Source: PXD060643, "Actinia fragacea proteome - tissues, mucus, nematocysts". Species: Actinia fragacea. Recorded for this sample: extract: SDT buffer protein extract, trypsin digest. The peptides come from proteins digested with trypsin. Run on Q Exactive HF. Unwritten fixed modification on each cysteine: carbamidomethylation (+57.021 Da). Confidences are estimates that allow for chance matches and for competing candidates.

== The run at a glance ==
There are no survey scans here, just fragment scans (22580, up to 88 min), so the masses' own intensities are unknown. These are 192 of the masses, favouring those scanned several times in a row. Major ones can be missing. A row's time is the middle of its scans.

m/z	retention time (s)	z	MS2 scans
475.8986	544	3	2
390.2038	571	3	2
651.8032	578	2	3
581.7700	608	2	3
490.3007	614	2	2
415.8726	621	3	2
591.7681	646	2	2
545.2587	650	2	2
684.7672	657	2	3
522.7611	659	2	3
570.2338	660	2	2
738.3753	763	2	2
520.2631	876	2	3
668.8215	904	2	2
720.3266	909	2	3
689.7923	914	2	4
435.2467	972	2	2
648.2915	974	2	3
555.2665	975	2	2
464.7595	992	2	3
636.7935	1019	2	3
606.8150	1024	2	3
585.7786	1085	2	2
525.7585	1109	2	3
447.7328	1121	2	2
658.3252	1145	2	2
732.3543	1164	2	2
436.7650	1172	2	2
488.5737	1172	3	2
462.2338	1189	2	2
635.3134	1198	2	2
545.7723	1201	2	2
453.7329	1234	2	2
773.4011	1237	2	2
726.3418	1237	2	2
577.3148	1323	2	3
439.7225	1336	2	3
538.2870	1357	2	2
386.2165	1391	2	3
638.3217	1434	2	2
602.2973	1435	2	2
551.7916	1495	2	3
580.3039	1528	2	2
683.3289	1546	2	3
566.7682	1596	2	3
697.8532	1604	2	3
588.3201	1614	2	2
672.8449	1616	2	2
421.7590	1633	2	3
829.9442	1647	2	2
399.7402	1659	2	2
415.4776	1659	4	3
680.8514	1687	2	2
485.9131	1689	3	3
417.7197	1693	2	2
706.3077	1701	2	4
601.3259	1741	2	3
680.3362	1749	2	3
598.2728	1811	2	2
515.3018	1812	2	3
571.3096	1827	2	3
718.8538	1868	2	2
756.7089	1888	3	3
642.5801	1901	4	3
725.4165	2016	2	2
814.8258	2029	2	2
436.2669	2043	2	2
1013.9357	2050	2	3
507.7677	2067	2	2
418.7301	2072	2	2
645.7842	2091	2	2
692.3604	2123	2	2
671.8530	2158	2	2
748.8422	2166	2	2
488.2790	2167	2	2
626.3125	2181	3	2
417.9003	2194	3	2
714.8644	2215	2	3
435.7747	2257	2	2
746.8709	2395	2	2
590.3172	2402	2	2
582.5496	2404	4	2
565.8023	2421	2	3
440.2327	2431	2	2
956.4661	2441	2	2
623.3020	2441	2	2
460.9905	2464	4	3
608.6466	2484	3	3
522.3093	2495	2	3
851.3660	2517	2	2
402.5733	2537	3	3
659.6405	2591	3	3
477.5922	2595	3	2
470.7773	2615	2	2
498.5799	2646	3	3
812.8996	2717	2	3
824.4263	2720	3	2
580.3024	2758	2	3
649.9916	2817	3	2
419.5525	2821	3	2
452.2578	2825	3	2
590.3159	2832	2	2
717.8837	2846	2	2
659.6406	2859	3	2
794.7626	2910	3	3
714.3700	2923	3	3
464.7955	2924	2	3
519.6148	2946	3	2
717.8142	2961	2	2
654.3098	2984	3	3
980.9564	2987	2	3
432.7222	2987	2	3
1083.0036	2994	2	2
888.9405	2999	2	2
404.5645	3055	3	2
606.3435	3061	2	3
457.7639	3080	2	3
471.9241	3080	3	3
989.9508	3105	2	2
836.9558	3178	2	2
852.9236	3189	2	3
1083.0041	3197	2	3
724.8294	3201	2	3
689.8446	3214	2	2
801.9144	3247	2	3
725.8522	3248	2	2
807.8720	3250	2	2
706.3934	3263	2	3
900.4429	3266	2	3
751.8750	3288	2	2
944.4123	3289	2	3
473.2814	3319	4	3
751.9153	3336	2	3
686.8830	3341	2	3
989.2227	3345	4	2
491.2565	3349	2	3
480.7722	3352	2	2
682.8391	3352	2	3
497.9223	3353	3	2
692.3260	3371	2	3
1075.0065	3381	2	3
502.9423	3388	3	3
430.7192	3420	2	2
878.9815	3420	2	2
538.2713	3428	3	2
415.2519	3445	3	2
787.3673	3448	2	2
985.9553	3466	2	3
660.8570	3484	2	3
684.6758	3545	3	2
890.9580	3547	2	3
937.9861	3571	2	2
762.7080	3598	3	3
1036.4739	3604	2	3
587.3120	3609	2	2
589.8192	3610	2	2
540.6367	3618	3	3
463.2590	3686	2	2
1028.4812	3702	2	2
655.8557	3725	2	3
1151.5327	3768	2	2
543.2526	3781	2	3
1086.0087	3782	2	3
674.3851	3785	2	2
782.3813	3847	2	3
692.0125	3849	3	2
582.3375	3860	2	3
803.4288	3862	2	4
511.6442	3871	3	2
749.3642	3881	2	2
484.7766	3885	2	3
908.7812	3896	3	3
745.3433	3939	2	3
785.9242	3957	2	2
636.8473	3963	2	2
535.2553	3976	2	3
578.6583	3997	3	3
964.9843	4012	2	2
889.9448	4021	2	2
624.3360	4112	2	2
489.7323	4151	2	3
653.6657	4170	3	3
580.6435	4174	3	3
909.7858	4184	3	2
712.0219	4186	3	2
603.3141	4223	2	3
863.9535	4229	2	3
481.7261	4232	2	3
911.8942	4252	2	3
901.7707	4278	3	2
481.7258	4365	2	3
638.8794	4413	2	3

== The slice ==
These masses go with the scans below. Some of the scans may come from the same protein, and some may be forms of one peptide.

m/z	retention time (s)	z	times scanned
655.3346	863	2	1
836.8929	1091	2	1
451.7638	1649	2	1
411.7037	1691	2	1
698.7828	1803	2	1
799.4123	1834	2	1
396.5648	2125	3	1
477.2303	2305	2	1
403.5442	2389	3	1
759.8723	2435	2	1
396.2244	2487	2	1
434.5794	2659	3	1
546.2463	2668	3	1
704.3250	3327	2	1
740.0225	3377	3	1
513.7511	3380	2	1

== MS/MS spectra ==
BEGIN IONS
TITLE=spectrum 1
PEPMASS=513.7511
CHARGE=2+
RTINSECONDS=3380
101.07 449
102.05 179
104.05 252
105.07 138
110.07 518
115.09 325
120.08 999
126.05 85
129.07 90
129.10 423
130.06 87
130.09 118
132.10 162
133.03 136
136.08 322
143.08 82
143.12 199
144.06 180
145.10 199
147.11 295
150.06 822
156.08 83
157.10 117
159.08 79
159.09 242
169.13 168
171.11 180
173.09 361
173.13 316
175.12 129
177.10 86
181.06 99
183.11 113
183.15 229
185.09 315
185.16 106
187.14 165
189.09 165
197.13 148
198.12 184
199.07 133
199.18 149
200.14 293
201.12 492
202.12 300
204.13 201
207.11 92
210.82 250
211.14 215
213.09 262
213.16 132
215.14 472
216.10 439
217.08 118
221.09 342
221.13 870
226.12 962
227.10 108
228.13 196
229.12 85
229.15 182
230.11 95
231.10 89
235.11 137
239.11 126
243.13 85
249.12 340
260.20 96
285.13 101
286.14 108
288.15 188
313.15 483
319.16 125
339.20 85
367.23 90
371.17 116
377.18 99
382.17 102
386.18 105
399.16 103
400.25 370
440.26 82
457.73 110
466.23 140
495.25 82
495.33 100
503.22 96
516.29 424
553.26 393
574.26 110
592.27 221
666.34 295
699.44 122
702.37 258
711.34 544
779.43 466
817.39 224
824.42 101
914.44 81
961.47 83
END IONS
Fragment ions: y1 +K (147.11), y2 +G (204.13), y3 +D (319.16), y4 +F (466.23), y6 +VT (666.34), b2 +LS (201.12), y1-18 (129.10), y1-17 (130.09), b2-18 (183.11), a2 (173.13), Imm-F (120.08)
Candidates, best first:
- LSCVTFDGK (85%)
Source protein: Kelch-like protein diablo (LOC116298565, A0A6P8I6H8, Actinia tenebrosa)

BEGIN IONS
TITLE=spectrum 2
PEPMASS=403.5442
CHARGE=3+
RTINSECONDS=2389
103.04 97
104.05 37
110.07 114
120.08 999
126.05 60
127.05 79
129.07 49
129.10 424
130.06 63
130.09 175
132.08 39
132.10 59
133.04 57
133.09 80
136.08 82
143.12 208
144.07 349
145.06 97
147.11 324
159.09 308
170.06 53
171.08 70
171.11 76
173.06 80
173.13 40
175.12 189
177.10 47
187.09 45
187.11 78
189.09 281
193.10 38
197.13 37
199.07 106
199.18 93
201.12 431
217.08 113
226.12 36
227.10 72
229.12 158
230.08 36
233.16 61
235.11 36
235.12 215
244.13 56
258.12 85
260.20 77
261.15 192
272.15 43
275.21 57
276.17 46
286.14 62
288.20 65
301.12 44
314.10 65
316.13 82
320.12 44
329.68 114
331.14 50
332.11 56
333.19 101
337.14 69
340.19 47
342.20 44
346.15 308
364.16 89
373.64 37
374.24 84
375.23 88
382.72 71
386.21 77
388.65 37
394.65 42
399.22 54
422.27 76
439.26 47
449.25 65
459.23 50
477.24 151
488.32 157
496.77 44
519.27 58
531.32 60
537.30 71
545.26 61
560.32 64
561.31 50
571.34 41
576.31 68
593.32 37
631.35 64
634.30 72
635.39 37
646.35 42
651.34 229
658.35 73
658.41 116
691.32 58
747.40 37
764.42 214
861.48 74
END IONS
Fragment ions: y1 +K (147.11), y2 +K (275.21), y3 +F (422.27), y4 +D (537.30), y5 +N (651.34), y6 +L (764.42), y6(2+) (382.72), y7(2+) +L (439.26), y8(2+) +D (496.77), b2 +DT (217.08), b3 +D (332.11), y1-18 (129.10), y1-17 (130.09), y6-17 (747.40), b2-18 (199.07), b3-18 (314.10), a2 (189.09), int(DLL) (342.20), Imm-F (120.08)
Candidates, best first:
- DTDLLNDFKK (99%)
Source protein: Uncharacterized protein LOC116294858 (LOC116294858, A0A6P8HT48, Actinia tenebrosa)

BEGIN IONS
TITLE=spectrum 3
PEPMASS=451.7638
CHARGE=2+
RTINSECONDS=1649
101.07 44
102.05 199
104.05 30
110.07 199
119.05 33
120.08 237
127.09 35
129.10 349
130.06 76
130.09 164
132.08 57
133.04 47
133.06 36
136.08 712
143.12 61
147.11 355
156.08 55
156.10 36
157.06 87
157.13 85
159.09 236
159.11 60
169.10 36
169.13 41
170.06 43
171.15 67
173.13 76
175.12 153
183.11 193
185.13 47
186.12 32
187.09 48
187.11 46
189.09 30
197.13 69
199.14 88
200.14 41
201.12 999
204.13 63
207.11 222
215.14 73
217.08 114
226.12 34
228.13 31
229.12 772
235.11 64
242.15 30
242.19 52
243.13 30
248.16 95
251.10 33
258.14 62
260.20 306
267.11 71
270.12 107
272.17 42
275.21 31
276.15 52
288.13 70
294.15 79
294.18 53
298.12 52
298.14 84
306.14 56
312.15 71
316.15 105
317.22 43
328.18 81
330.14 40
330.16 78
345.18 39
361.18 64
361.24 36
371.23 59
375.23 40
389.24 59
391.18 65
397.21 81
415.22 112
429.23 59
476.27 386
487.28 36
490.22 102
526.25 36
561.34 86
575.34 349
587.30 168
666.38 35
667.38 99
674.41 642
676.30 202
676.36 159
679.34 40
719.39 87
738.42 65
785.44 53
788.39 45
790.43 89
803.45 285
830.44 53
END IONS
Fragment ions: y1 +K (147.11), y2 +L (260.20), y3 +E (389.24), y4 +S (476.27), y5 +V (575.34), y6 +V (674.41), y7 +E (803.45), b2 +VE (229.12), b3 +V (328.18), y1-18 (129.10), y1-17 (130.09), y2-18 (242.19), y3-18 (371.23), y7-18 (785.44), a2 (201.12), int(VSE-18) (298.14), int(SEL-18) (312.15), int(VSE) (316.15), int(SEL) (330.16), int(EVVS) (415.22), int(VSEL) (429.23), Imm-E (102.05)
Candidates, best first:
- VEVVSELK (99%)
Source protein: Eukaryotic translation initiation factor 3 subunit E (LOC116297784, A0A6P8I350, Actinia tenebrosa)

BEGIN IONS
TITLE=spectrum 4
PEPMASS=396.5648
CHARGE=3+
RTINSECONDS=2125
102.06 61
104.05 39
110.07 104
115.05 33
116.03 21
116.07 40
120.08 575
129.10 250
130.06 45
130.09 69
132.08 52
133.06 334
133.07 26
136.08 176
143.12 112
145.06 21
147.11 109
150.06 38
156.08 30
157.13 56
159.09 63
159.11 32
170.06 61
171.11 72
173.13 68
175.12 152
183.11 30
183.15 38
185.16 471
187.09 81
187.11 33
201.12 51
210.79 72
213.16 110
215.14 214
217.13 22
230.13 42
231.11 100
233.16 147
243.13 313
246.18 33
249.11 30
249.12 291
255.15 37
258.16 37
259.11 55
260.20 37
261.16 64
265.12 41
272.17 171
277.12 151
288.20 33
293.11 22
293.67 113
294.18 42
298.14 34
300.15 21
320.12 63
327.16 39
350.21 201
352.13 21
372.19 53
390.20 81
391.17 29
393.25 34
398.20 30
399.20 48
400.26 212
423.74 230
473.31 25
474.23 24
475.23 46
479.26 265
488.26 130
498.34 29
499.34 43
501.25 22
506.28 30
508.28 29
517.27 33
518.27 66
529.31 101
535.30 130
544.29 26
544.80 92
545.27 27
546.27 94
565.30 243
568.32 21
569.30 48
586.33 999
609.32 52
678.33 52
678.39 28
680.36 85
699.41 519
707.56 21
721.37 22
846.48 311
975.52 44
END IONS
Fragment ions: y1 +R (175.12), y2 +P (272.17), y3 +K (400.26), y4 +E (529.31), y5 +G (586.33), y5(2+) (293.67), y6 +L (699.41), y6(2+) (350.21), y7 +F (846.48), y7(2+) (423.74), y8 +E (975.52), y8(2+) (488.26), y9(2+) +L (544.80), b2 +VL (213.16), y2-17 (255.15), y5-18 (568.32), y5-17 (569.30), y8-18(2+) (479.26), a2 (185.16), int(LG-28) (143.12), int(LG) (171.11), int(LE-28) (215.14), int(FL-28) (233.16), int(LE) (243.13), int(EF-28) (249.12), int(EF-18) (259.11), int(FL) (261.16), int(EF) (277.12), int(LGE) (300.15), int(LEF-18) (372.19), int(LEF) (390.20), Imm-E (102.06), Imm-F (120.08)
Candidates, best first:
- VLEFLGEKPR (99%)
Source protein: Death-associated protein kinase 3-like (LOC116288077, A0A6P8H5A6, Actinia tenebrosa)

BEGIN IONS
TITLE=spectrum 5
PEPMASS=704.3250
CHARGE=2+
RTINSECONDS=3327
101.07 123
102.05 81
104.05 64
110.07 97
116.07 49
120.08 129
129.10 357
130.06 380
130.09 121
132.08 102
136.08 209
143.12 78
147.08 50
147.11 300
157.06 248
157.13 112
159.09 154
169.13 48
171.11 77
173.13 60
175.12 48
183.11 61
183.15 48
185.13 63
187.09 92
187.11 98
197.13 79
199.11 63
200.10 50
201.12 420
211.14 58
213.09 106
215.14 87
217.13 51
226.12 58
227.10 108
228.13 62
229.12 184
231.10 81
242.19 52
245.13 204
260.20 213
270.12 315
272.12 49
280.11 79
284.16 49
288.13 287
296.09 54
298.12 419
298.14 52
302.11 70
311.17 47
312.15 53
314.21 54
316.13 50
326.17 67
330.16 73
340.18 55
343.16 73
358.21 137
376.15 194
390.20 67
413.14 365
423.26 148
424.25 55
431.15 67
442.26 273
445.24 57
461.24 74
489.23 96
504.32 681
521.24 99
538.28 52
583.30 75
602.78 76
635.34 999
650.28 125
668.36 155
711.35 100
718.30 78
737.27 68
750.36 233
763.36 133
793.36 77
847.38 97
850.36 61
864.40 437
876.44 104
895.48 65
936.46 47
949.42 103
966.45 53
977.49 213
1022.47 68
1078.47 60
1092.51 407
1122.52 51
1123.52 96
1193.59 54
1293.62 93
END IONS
Fragment ions: y1 +K (147.11), y2 +L (260.20), y3 +Y (423.26), y4 +D (538.28), y5 +P (635.34), y6 +D (750.36), y7 +N (864.40), y8 +L (977.49), y9 +D (1092.51), b2 +EW (316.13), b3 +D (431.15), y1-18 (129.10), y1-17 (130.09), y2-18 (242.19), y7-17 (847.38), b2-18 (298.12), b3-18 (413.14), a1 (102.05), a2 (288.13), int(DLN) (343.16), int(PDY) (376.15), int(PDYL) (489.23), Imm-Y (136.08), Imm-W (159.09)
Candidates, best first:
- EWDLNDPDYLK (99%)
Source protein: RIB43A-like with coiled-coils protein 2 (LOC116306652, A0A6P8IYK8, Actinia tenebrosa)

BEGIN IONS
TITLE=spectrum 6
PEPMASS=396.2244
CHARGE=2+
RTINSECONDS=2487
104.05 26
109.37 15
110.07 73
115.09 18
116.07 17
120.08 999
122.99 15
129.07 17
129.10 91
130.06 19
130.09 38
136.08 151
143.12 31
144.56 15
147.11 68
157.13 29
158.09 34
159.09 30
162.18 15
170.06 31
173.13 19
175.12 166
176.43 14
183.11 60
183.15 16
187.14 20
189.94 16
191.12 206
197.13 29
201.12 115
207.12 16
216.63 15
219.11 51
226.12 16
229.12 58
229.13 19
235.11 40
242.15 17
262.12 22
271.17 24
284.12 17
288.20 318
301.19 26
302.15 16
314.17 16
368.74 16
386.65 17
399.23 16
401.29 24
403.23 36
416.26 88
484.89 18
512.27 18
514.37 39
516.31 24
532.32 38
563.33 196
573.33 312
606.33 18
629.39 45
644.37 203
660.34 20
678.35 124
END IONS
Fragment ions: y1 +R (175.12), y2 +L (288.20), y3 +D (403.23), y4 +L (516.31), y5 +G (573.33), y6 +A (644.37), b2 +FA (219.11), y1-17 (158.09), y2-17 (271.17), y6-17(2+) (314.17), a2 (191.12), int(AG) (129.07), int(LD-28) (201.12), int(LD) (229.12), int(AGL) (242.15), Imm-F (120.08)
Candidates, best first:
- FAGLDLR (99%)
Source protein: Centrosome-associated protein CEP250-like (LOC116292767, A0A6P8HHX7, Actinia tenebrosa)

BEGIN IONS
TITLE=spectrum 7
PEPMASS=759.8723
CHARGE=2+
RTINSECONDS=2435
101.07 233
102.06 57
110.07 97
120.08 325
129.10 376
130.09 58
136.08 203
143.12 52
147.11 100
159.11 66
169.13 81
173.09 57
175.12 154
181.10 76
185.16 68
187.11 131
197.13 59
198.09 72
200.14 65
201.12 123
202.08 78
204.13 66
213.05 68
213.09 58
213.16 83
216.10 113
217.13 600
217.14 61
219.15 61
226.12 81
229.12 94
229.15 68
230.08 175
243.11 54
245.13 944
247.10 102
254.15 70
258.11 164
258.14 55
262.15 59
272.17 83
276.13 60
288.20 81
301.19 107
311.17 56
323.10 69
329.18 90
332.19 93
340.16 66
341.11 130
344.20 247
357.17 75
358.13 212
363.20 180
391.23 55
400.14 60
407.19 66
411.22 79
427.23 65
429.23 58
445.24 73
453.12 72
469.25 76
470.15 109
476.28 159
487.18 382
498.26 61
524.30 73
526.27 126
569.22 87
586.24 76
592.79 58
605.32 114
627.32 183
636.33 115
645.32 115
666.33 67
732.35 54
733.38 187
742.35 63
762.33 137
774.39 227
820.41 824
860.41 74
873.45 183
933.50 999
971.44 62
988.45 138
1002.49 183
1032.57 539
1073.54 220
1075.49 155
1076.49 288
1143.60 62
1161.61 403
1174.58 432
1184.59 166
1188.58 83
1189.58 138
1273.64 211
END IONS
Fragment ions: y1 +R (175.12), y2 +S (262.15), y3 +T (363.20), y4 +L (476.28), y5 +E (605.32), y6 +Q (733.38), y7 +S (820.41), y8 +L (933.50), y9 +V (1032.57), y10 +E (1161.61), b2 +DN (230.08), b3 +Q (358.13), b4 +E (487.18), b5 +V (586.24), y10-18 (1143.60), y11-18(2+) (636.33), b2-17 (213.05), b3-17 (341.11), b4-17 (470.15), b5-17 (569.22), a2 (202.08), int(LSQ-18) (311.17), int(LSQ) (329.18), int(QEV) (357.17), int(EVLS) (429.23), Imm-Q (101.07), Imm-E (102.06)
Candidates, best first:
- DNQEVLSQELTSR (99%)
Source protein: Centrosome-associated protein CEP250-like (LOC116292767, A0A6P8HHX7, Actinia tenebrosa)

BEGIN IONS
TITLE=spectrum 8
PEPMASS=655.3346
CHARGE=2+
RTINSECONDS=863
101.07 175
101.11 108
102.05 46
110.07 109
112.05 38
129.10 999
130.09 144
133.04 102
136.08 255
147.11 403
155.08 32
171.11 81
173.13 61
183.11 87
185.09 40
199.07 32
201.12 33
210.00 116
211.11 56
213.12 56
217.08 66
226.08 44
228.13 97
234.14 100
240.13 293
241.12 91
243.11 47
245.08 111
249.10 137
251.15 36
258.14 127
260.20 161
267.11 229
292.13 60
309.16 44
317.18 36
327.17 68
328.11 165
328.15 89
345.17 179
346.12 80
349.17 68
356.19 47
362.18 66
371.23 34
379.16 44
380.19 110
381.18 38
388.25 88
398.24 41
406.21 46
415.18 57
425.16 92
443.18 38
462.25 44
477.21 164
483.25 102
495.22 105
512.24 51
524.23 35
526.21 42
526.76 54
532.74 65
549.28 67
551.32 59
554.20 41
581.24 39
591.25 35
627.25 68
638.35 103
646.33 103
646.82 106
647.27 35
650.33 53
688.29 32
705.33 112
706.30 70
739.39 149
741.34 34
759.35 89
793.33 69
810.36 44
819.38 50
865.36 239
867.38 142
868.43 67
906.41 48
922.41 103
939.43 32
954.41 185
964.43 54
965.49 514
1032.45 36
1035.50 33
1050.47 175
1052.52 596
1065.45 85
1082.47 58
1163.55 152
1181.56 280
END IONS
Fragment ions: y1 +K (147.11), y2 +I (260.20), y3 +Q (388.25), y4 +Y (551.32), y5 +S (638.35), y6 +T (739.39), y7 +E (868.43), y8 +P (965.49), y8(2+) (483.25), y9 +S (1052.52), y9(2+) (526.76), y10 +E (1181.56), b2 +KE (258.14), b3 +S (345.17), b7 (759.35), b8 +Y (922.41), b9 +Q (1050.47), b10 +I (1163.55), y1-18 (129.10), y1-17 (130.09), y3-17 (371.23), b2-18 (240.13), b2-17 (241.12), b3-18 (327.17), b3-17 (328.15), b7-18 (741.34), b9-18 (1032.45), a1 (101.11), a3 (317.18), parent-18(2+) (646.33), parent-17(2+) (646.82), int(SP) (185.09), int(ES-18) (199.07), int(ES) (217.08), int(YQ) (292.13), int(SYQ) (379.16), int(SPET) (415.18), int(ESPE) (443.18), int(PETSYQ) (706.30), Imm-Q (101.07), Imm-E (102.05), Imm-Y (136.08)
Candidates, best first:
- KESPETSYQIK (99%)
Source protein: Death-associated protein kinase 3-like (LOC116288077, A0A6P8H5A6, Actinia tenebrosa)

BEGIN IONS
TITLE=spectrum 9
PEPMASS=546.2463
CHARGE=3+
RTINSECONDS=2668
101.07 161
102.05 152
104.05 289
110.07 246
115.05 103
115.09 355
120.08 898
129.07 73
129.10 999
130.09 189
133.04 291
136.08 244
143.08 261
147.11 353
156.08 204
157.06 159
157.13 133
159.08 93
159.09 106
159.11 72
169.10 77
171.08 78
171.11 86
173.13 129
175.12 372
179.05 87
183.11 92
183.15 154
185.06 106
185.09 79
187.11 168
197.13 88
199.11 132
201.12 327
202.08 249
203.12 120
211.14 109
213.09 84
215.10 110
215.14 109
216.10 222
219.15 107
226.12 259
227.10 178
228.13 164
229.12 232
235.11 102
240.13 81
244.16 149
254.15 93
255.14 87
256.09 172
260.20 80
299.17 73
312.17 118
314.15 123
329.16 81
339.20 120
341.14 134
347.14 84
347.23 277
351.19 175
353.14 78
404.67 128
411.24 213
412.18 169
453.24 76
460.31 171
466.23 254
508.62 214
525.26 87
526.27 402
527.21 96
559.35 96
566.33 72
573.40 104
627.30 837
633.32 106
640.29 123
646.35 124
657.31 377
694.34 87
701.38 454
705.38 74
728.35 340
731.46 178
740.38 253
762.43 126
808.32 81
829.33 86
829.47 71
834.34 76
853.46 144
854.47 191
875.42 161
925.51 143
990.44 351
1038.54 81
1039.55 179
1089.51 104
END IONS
Fragment ions: y1 +R (175.12), y2 +H (312.17), y3 +V (411.24), y4 +D (526.27), y5 +M (657.31), y5(2+) (329.16), y6 +A (728.35), y7 +F (875.42), y8 +D (990.44), y9 +V (1089.51), b2 +SN (202.08), y5-17 (640.29), b2-17 (185.06), int(TNM) (347.14), Imm-M (104.05), Imm-H (110.07), Imm-F (120.08)
Candidates, best first:
- SNTNMVDFAMDVHR (99%)
Source protein: Eukaryotic translation initiation factor 3 subunit E (LOC116297784, A0A6P8I350, Actinia tenebrosa)

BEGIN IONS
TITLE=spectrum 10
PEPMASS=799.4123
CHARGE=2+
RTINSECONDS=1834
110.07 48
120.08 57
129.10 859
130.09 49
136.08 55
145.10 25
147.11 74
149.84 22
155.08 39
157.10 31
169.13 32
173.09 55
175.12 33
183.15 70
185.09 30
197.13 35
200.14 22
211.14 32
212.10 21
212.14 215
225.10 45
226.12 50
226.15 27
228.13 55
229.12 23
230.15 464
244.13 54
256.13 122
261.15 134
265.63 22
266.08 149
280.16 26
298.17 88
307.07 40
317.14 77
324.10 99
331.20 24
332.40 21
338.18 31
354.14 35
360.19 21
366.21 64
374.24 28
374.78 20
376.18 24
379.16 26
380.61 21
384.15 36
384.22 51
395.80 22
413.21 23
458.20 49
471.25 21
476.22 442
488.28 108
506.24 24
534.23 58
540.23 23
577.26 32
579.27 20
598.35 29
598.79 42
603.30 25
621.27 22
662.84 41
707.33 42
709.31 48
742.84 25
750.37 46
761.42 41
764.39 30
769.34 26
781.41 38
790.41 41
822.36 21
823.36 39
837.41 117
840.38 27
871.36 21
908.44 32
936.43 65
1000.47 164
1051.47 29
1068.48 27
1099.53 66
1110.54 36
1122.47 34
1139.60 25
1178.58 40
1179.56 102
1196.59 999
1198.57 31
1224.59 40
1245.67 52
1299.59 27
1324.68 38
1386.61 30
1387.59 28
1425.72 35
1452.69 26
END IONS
Fragment ions: y1 +K (147.11), y2 +N (261.15), y3 +L (374.24), y4 +N (488.28), y5 +D (603.30), y6 +F (750.37), y7 +S (837.41), y8 +Y (1000.47), y9 +V (1099.53), y10 +P (1196.59), y10(2+) (598.79), y11 +K (1324.68), y11(2+) (662.84), y12 +T (1425.72), b2 +AT (173.09), b6 (598.35), b7 +Y (761.42), b10 +SFD (1110.54), b11 +N (1224.59), y1-18 (129.10), y1-17 (130.09), y2-17 (244.13), y4-17 (471.25), y10-18 (1178.58), y10-17 (1179.56), b2-18 (155.08), b3-18 (256.13), b4-18 (384.22), a2 (145.10), parent-18(2+) (790.41), int(TTK) (331.20), int(PVY) (360.19), int(PVYSFD) (709.31), Imm-F (120.08), Imm-Y (136.08)
Candidates, best first:
- ATTKPVYSFDNLNK (99%)
Source protein: ATP synthase subunit gamma (LOC116297776, A0A6P8IB12, Actinia tenebrosa)

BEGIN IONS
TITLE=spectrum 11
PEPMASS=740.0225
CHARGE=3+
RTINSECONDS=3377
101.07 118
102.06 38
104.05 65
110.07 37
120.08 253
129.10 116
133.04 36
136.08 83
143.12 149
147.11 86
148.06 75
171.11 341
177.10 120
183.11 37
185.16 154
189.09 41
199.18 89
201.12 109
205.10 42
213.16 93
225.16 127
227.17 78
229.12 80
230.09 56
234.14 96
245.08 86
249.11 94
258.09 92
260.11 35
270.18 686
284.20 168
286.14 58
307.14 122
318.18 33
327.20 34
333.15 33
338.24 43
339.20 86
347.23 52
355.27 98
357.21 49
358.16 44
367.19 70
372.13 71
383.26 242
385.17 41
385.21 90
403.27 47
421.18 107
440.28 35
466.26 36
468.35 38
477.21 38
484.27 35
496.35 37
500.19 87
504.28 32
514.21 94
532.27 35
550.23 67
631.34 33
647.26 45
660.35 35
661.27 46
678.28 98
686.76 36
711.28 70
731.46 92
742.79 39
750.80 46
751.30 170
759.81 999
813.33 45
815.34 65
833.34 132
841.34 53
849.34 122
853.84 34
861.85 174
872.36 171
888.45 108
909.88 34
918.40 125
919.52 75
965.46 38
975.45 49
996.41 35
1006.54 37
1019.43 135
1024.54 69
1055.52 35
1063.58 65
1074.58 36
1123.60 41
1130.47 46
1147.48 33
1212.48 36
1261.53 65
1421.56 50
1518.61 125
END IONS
Fragment ions: y1 +K (147.11), y2 +C (307.14), y3 +N (421.18), y4 +E (550.23), y5 +Q (678.28), y6 +H (815.34), y7 +G (872.36), y8 +F (1019.43), y9 +Q (1147.48), y10 +N (1261.53), y11 +C (1421.56), y11(2+) (711.28), y12 +P (1518.61), y12(2+) (759.81), y13(2+) +F (833.34), y14(2+) +G (861.85), y15(2+) +L (918.40), b2 +GL (171.11), b3 +V (270.18), b4 +I (383.26), b5 +L (496.35), y1-18 (129.10), y9-17 (1130.47), y12-18(2+) (750.80), y12-17(2+) (751.30), y15-17(2+) (909.88), a2 (143.12), a4 (355.27), a5 (468.35), int(GF-28) (177.10), int(LV-28) (185.16), int(IL-28) (199.18), int(GF) (205.10), int(LV) (213.16), int(IL) (227.17), int(PC-28) (230.09), int(PC) (258.09), int(ILG) (284.20), int(LGF) (318.18), int(QFG) (333.15), int(PCN) (372.13), int(PCNQ) (500.19), int(PCNQF) (647.26), Imm-Q (101.07), Imm-E (102.06), Imm-H (110.07), Imm-F (120.08), Imm-C(cam) (133.04)
Candidates, best first:
- GLVILGFPCNQFGHQENCK (99%)
Source protein: Glutathione peroxidase (LOC116294569, A0A6P8HZM0, Actinia tenebrosa)

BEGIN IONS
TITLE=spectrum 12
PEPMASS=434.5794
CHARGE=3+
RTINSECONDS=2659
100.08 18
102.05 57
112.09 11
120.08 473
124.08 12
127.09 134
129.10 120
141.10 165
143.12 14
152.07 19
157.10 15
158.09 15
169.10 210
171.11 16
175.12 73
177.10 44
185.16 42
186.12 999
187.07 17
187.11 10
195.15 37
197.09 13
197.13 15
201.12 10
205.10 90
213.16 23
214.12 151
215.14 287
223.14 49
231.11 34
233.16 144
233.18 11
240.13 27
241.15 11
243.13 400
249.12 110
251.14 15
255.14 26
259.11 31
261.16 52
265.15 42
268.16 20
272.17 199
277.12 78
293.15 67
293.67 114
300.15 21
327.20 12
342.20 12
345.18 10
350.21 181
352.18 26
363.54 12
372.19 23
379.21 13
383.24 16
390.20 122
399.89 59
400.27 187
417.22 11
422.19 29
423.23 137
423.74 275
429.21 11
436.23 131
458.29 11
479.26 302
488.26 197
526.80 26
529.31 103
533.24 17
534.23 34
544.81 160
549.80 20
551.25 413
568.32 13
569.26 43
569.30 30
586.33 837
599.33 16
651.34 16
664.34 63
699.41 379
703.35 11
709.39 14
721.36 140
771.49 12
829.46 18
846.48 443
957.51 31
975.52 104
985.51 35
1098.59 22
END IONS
Relative to scan 4, the neutral mass is about 114.04 Da heavier. Recurring here: that scan's y5(2+), y6, y6(2+), y7, y7(2+), y8, y8(2+) and y9(2+). Moved by the same mass: scan 4's b2 to 327.20 (b3 here).
Fragment ions: y1 +R (175.12), y2 +P (272.17), y3 +K (400.27), y4 +E (529.31), y4(2+) (265.15), y5 +G (586.33), y5(2+) (293.67), y6 +L (699.41), y6(2+) (350.21), y7 +F (846.48), y7(2+) (423.74), y8 +E (975.52), y8(2+) (488.26), y9(2+) +L (544.81), y9(3+) (363.54), b2 +NV (214.12), b3 +L (327.20), y1-17 (158.09), y2-17 (255.14), y3-17 (383.24), y5-18 (568.32), y5-17 (569.30), y7-17 (829.46), y8-18 (957.51), y8-18(2+) (479.26), b2-17 (197.09), a2 (186.12), int(LG-28) (143.12), int(LG) (171.11), int(VL-28) (185.16), int(GE) (187.07), int(VL) (213.16), int(LE-28) (215.14), int(FL-28) (233.16), int(LE) (243.13), int(EF-28) (249.12), int(EF-18) (259.11), int(FL) (261.16), int(EF) (277.12), int(LGE) (300.15), int(VLE) (342.20), int(LEF-18) (372.19), int(LEF) (390.20), Imm-E (102.05), Imm-R-17 (112.09), Imm-F (120.08)
Candidates, best first:
- NVLEFLGEKPR (99%)
Source protein: Death-associated protein kinase 3-like (LOC116288077, A0A6P8H5A6, Actinia tenebrosa)

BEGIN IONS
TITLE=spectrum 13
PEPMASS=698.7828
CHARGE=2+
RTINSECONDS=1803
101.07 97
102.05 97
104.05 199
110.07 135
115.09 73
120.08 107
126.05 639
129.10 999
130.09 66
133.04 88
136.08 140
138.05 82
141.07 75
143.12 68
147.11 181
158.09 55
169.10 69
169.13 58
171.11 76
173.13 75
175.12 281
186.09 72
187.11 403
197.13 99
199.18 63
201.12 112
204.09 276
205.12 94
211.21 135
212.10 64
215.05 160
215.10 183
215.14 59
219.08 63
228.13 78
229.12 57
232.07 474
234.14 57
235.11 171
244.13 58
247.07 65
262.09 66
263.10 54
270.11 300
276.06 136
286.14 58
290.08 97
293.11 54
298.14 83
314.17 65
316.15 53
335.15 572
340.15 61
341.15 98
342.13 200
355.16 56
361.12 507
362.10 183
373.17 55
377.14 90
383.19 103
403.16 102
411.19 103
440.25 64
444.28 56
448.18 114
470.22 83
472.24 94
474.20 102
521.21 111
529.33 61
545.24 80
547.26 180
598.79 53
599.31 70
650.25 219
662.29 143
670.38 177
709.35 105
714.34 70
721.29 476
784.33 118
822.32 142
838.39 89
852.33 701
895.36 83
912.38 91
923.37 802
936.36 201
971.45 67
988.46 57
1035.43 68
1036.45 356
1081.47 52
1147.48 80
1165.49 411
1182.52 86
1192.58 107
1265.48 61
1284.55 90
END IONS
Fragment ions: y1 +R (175.12), y2 +C (335.15), y4 +AD (521.21), y5 +E (650.25), y6 +A (721.29), y7 +M (852.33), y8 +A (923.37), y9 +L (1036.45), y10 +E (1165.49), b2 +AC (232.07), b3 +E (361.12), b4 +L (474.20), b5 +A (545.24), y1-17 (158.09), y10-18 (1147.48), int(ELA) (314.17), int(CEL) (403.16), Imm-E (102.05), Imm-M (104.05), Imm-C(cam) (133.04)
Candidates, best first:
- ACELAMAEADCR (90%)
Source protein: RIB43A-like with coiled-coils protein 2 (LOC116306652, A0A6P8IYK8, Actinia tenebrosa)

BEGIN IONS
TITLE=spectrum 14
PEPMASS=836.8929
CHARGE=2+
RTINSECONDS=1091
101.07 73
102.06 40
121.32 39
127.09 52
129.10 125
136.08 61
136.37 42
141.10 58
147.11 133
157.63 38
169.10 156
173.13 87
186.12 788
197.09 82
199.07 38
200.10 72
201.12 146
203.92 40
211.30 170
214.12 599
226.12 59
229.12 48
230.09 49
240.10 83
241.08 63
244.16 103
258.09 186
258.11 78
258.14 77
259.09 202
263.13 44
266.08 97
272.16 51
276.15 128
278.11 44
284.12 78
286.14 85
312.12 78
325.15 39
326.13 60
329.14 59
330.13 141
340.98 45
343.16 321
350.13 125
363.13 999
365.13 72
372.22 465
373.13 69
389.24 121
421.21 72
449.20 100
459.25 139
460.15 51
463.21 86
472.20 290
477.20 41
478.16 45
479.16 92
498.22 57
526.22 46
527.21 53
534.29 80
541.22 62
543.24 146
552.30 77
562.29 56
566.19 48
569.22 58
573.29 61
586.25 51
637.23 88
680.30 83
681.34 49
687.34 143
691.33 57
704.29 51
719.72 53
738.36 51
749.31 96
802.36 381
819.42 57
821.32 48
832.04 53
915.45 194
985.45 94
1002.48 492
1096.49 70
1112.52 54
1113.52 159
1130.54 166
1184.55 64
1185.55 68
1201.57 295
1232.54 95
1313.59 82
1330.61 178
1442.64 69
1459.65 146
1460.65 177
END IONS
Fragment ions: y1 +K (147.11), y3 +PQ (372.22), y4 +S (459.25), y5 +N (573.29), y6 +N (687.34), y7 +D (802.36), y8 +I (915.45), y9 +S (1002.48), y10 +Q (1130.54), y11 +A (1201.57), y12 +E (1330.61), y13 +E (1459.65), b2 +NV (214.12), b3 +E (343.16), b4 +E (472.20), b5 +A (543.24), y1-18 (129.10), y2-17 (258.14), y9-17 (985.45), y10-18 (1112.52), y10-17 (1113.52), y11-17 (1184.55), y12-17 (1313.59), y13-17 (1442.64), b2-17 (197.09), b3-18 (325.15), b3-17 (326.13), a2 (186.12), int(SI-28) (173.13), int(AQ) (200.10), int(SI) (201.12), int(PQ) (226.12), int(VE) (229.12), int(EE-18) (241.08), int(EE) (259.09), int(EEA-18) (312.12), int(EAQ) (329.14), int(EEA) (330.13), Imm-Q (101.07), Imm-E (102.06), y11-17 M+1 (1185.55), y13 M+1 (1460.65)
Candidates, best first:
- NVEEAQSIDNNSPQK (99%)
Source protein: Glycylpeptide N-tetradecanoyltransferase (LOC116296963, A0A6P8I0A3, Actinia tenebrosa)

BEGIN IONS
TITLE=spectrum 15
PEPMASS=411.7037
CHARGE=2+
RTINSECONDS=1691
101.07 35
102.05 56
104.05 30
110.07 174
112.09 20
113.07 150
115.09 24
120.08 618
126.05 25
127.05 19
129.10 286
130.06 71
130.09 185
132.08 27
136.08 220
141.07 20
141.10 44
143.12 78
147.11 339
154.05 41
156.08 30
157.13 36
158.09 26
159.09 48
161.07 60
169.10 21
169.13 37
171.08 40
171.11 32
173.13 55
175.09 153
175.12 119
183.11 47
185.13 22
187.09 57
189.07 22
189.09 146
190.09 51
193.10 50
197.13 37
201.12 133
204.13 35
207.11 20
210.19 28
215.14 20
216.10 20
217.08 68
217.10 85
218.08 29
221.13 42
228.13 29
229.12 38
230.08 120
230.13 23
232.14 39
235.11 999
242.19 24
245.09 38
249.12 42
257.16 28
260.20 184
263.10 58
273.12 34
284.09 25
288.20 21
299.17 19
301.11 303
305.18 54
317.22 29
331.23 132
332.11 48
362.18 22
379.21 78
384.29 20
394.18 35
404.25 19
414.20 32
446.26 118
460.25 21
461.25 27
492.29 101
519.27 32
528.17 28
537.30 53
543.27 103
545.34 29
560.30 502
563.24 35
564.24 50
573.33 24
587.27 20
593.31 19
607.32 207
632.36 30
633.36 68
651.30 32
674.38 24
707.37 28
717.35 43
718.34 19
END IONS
Fragment ions: y1 +K (147.11), y2 +L (260.20), y3 +A (331.23), y4 +D (446.26), y5 +N (560.30), y6 +F (707.37), b2 +DF (263.10), y1-18 (129.10), y1-17 (130.09), y2-18 (242.19), y5-17 (543.27), b2-18 (245.09), a2 (235.11), int(AL-28) (157.13), int(AL) (185.13), int(ND) (230.08), int(NDA) (301.11), int(NDAL) (414.20), Imm-F (120.08)
Candidates, best first:
- DFNDALK (95%)
Source protein: RIB43A-like with coiled-coils protein 2 (LOC116306652, A0A6P8IYK8, Actinia tenebrosa)

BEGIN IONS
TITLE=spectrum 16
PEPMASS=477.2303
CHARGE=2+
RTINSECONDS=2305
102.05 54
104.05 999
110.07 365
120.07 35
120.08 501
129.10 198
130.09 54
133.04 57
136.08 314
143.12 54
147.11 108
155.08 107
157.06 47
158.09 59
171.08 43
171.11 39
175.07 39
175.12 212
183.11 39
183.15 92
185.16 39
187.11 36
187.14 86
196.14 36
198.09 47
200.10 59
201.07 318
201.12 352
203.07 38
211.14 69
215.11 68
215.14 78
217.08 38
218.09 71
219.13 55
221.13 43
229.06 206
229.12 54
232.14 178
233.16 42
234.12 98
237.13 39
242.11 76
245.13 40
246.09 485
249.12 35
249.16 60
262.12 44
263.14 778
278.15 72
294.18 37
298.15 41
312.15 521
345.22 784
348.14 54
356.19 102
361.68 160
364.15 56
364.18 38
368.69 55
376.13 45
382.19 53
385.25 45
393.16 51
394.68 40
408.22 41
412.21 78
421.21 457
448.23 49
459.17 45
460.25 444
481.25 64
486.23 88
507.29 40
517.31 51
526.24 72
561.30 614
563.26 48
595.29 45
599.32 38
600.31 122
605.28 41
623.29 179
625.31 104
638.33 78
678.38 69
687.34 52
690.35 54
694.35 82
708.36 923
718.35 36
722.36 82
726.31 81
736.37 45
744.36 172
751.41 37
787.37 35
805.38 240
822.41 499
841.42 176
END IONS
Fragment ions: y1 +R (175.12), y2 +G (232.14), y3 +I (345.22), y4 +D (460.25), y5 +T (561.30), y6 +F (708.36), y7 +N (822.41), b2 +MN (246.09), b3 +F (393.16), y1-17 (158.09), y2-17 (215.11), y6-18 (690.35), y7-17 (805.38), b2-17 (229.06), b3-17 (376.13), a2 (218.09), int(IG-28) (143.12), int(IG) (171.11), int(DI-28) (201.12), int(TD) (217.08), int(FT-28) (221.13), int(DI) (229.12), int(NF-28) (234.12), int(FT) (249.12), int(NF) (262.12), int(FTD) (364.15), Imm-M (104.05), Imm-F (120.08)
Candidates, best first:
- MNFTDIGR (99%)
Source protein: ATP synthase subunit gamma (LOC116297776, A0A6P8IB12, Actinia tenebrosa)

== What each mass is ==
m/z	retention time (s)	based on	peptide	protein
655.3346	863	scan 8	KESPETSYQIK	Death-associated protein kinase 3-like (A0A6P8H5A6)
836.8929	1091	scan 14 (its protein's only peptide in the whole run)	NVEEAQSIDNNSPQK	Glycylpeptide N-tetradecanoyltransferase (A0A6P8I0A3) (rests on one peptide)
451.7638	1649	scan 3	VEVVSELK	Eukaryotic translation initiation factor 3 subunit E (A0A6P8I350)
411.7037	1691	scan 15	DFNDALK	RIB43A-like with coiled-coils protein 2 (A0A6P8IYK8)
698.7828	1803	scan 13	ACELAMAEADCR	RIB43A-like with coiled-coils protein 2 (A0A6P8IYK8)
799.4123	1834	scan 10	ATTKPVYSFDNLNK	ATP synthase subunit gamma (A0A6P8IB12)
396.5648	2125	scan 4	VLEFLGEKPR	Death-associated protein kinase 3-like (A0A6P8H5A6)
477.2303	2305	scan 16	MNFTDIGR	ATP synthase subunit gamma (A0A6P8IB12)
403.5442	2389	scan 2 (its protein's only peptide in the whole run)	DTDLLNDFKK	Uncharacterized protein LOC116294858 (A0A6P8HT48) (rests on one peptide)
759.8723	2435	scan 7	DNQEVLSQELTSR	Centrosome-associated protein CEP250-like (A0A6P8HHX7)
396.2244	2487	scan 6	FAGLDLR	Centrosome-associated protein CEP250-like (A0A6P8HHX7)
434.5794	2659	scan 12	NVLEFLGEKPR	Death-associated protein kinase 3-like (A0A6P8H5A6)
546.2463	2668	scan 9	SNTNMVDFAMDVHR	Eukaryotic translation initiation factor 3 subunit E (A0A6P8I350)
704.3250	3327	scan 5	EWDLNDPDYLK	RIB43A-like with coiled-coils protein 2 (A0A6P8IYK8)
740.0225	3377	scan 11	GLVILGFPCNQFGHQENCK	Glutathione peroxidase (A0A6P8HZM0)
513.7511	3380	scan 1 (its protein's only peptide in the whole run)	LSCVTFDGK	Kelch-like protein diablo (A0A6P8I6H8) (rests on one peptide)

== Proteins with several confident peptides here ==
- Scans 3 and 9: 2 peptides of Eukaryotic translation initiation factor 3 subunit E (LOC116297784, A0A6P8I350, Actinia tenebrosa). These scans cover residues 46-59 and 76-83 of its 446 residues.
- Scans 4, 8 and 12: 3 peptides of Death-associated protein kinase 3-like (LOC116288077, A0A6P8H5A6, Actinia tenebrosa). These scans cover residues 18-28 and 105-115 of its 333 residues.
- Scans 5, 13 and 15: 3 peptides of RIB43A-like with coiled-coils protein 2 (LOC116306652, A0A6P8IYK8, Actinia tenebrosa). These scans cover residues 110-120, 196-207 and 216-222 of its 379 residues.
- Scans 6 and 7: 2 peptides of Centrosome-associated protein CEP250-like (LOC116292767, A0A6P8HHX7, Actinia tenebrosa). These scans cover residues 180-186 and 428-440 of its 2282 residues.
- Scans 10 and 16: 2 peptides of ATP synthase subunit gamma (LOC116297776, A0A6P8IB12, Actinia tenebrosa). These scans cover residues 148-155 and 195-208 of its 296 residues.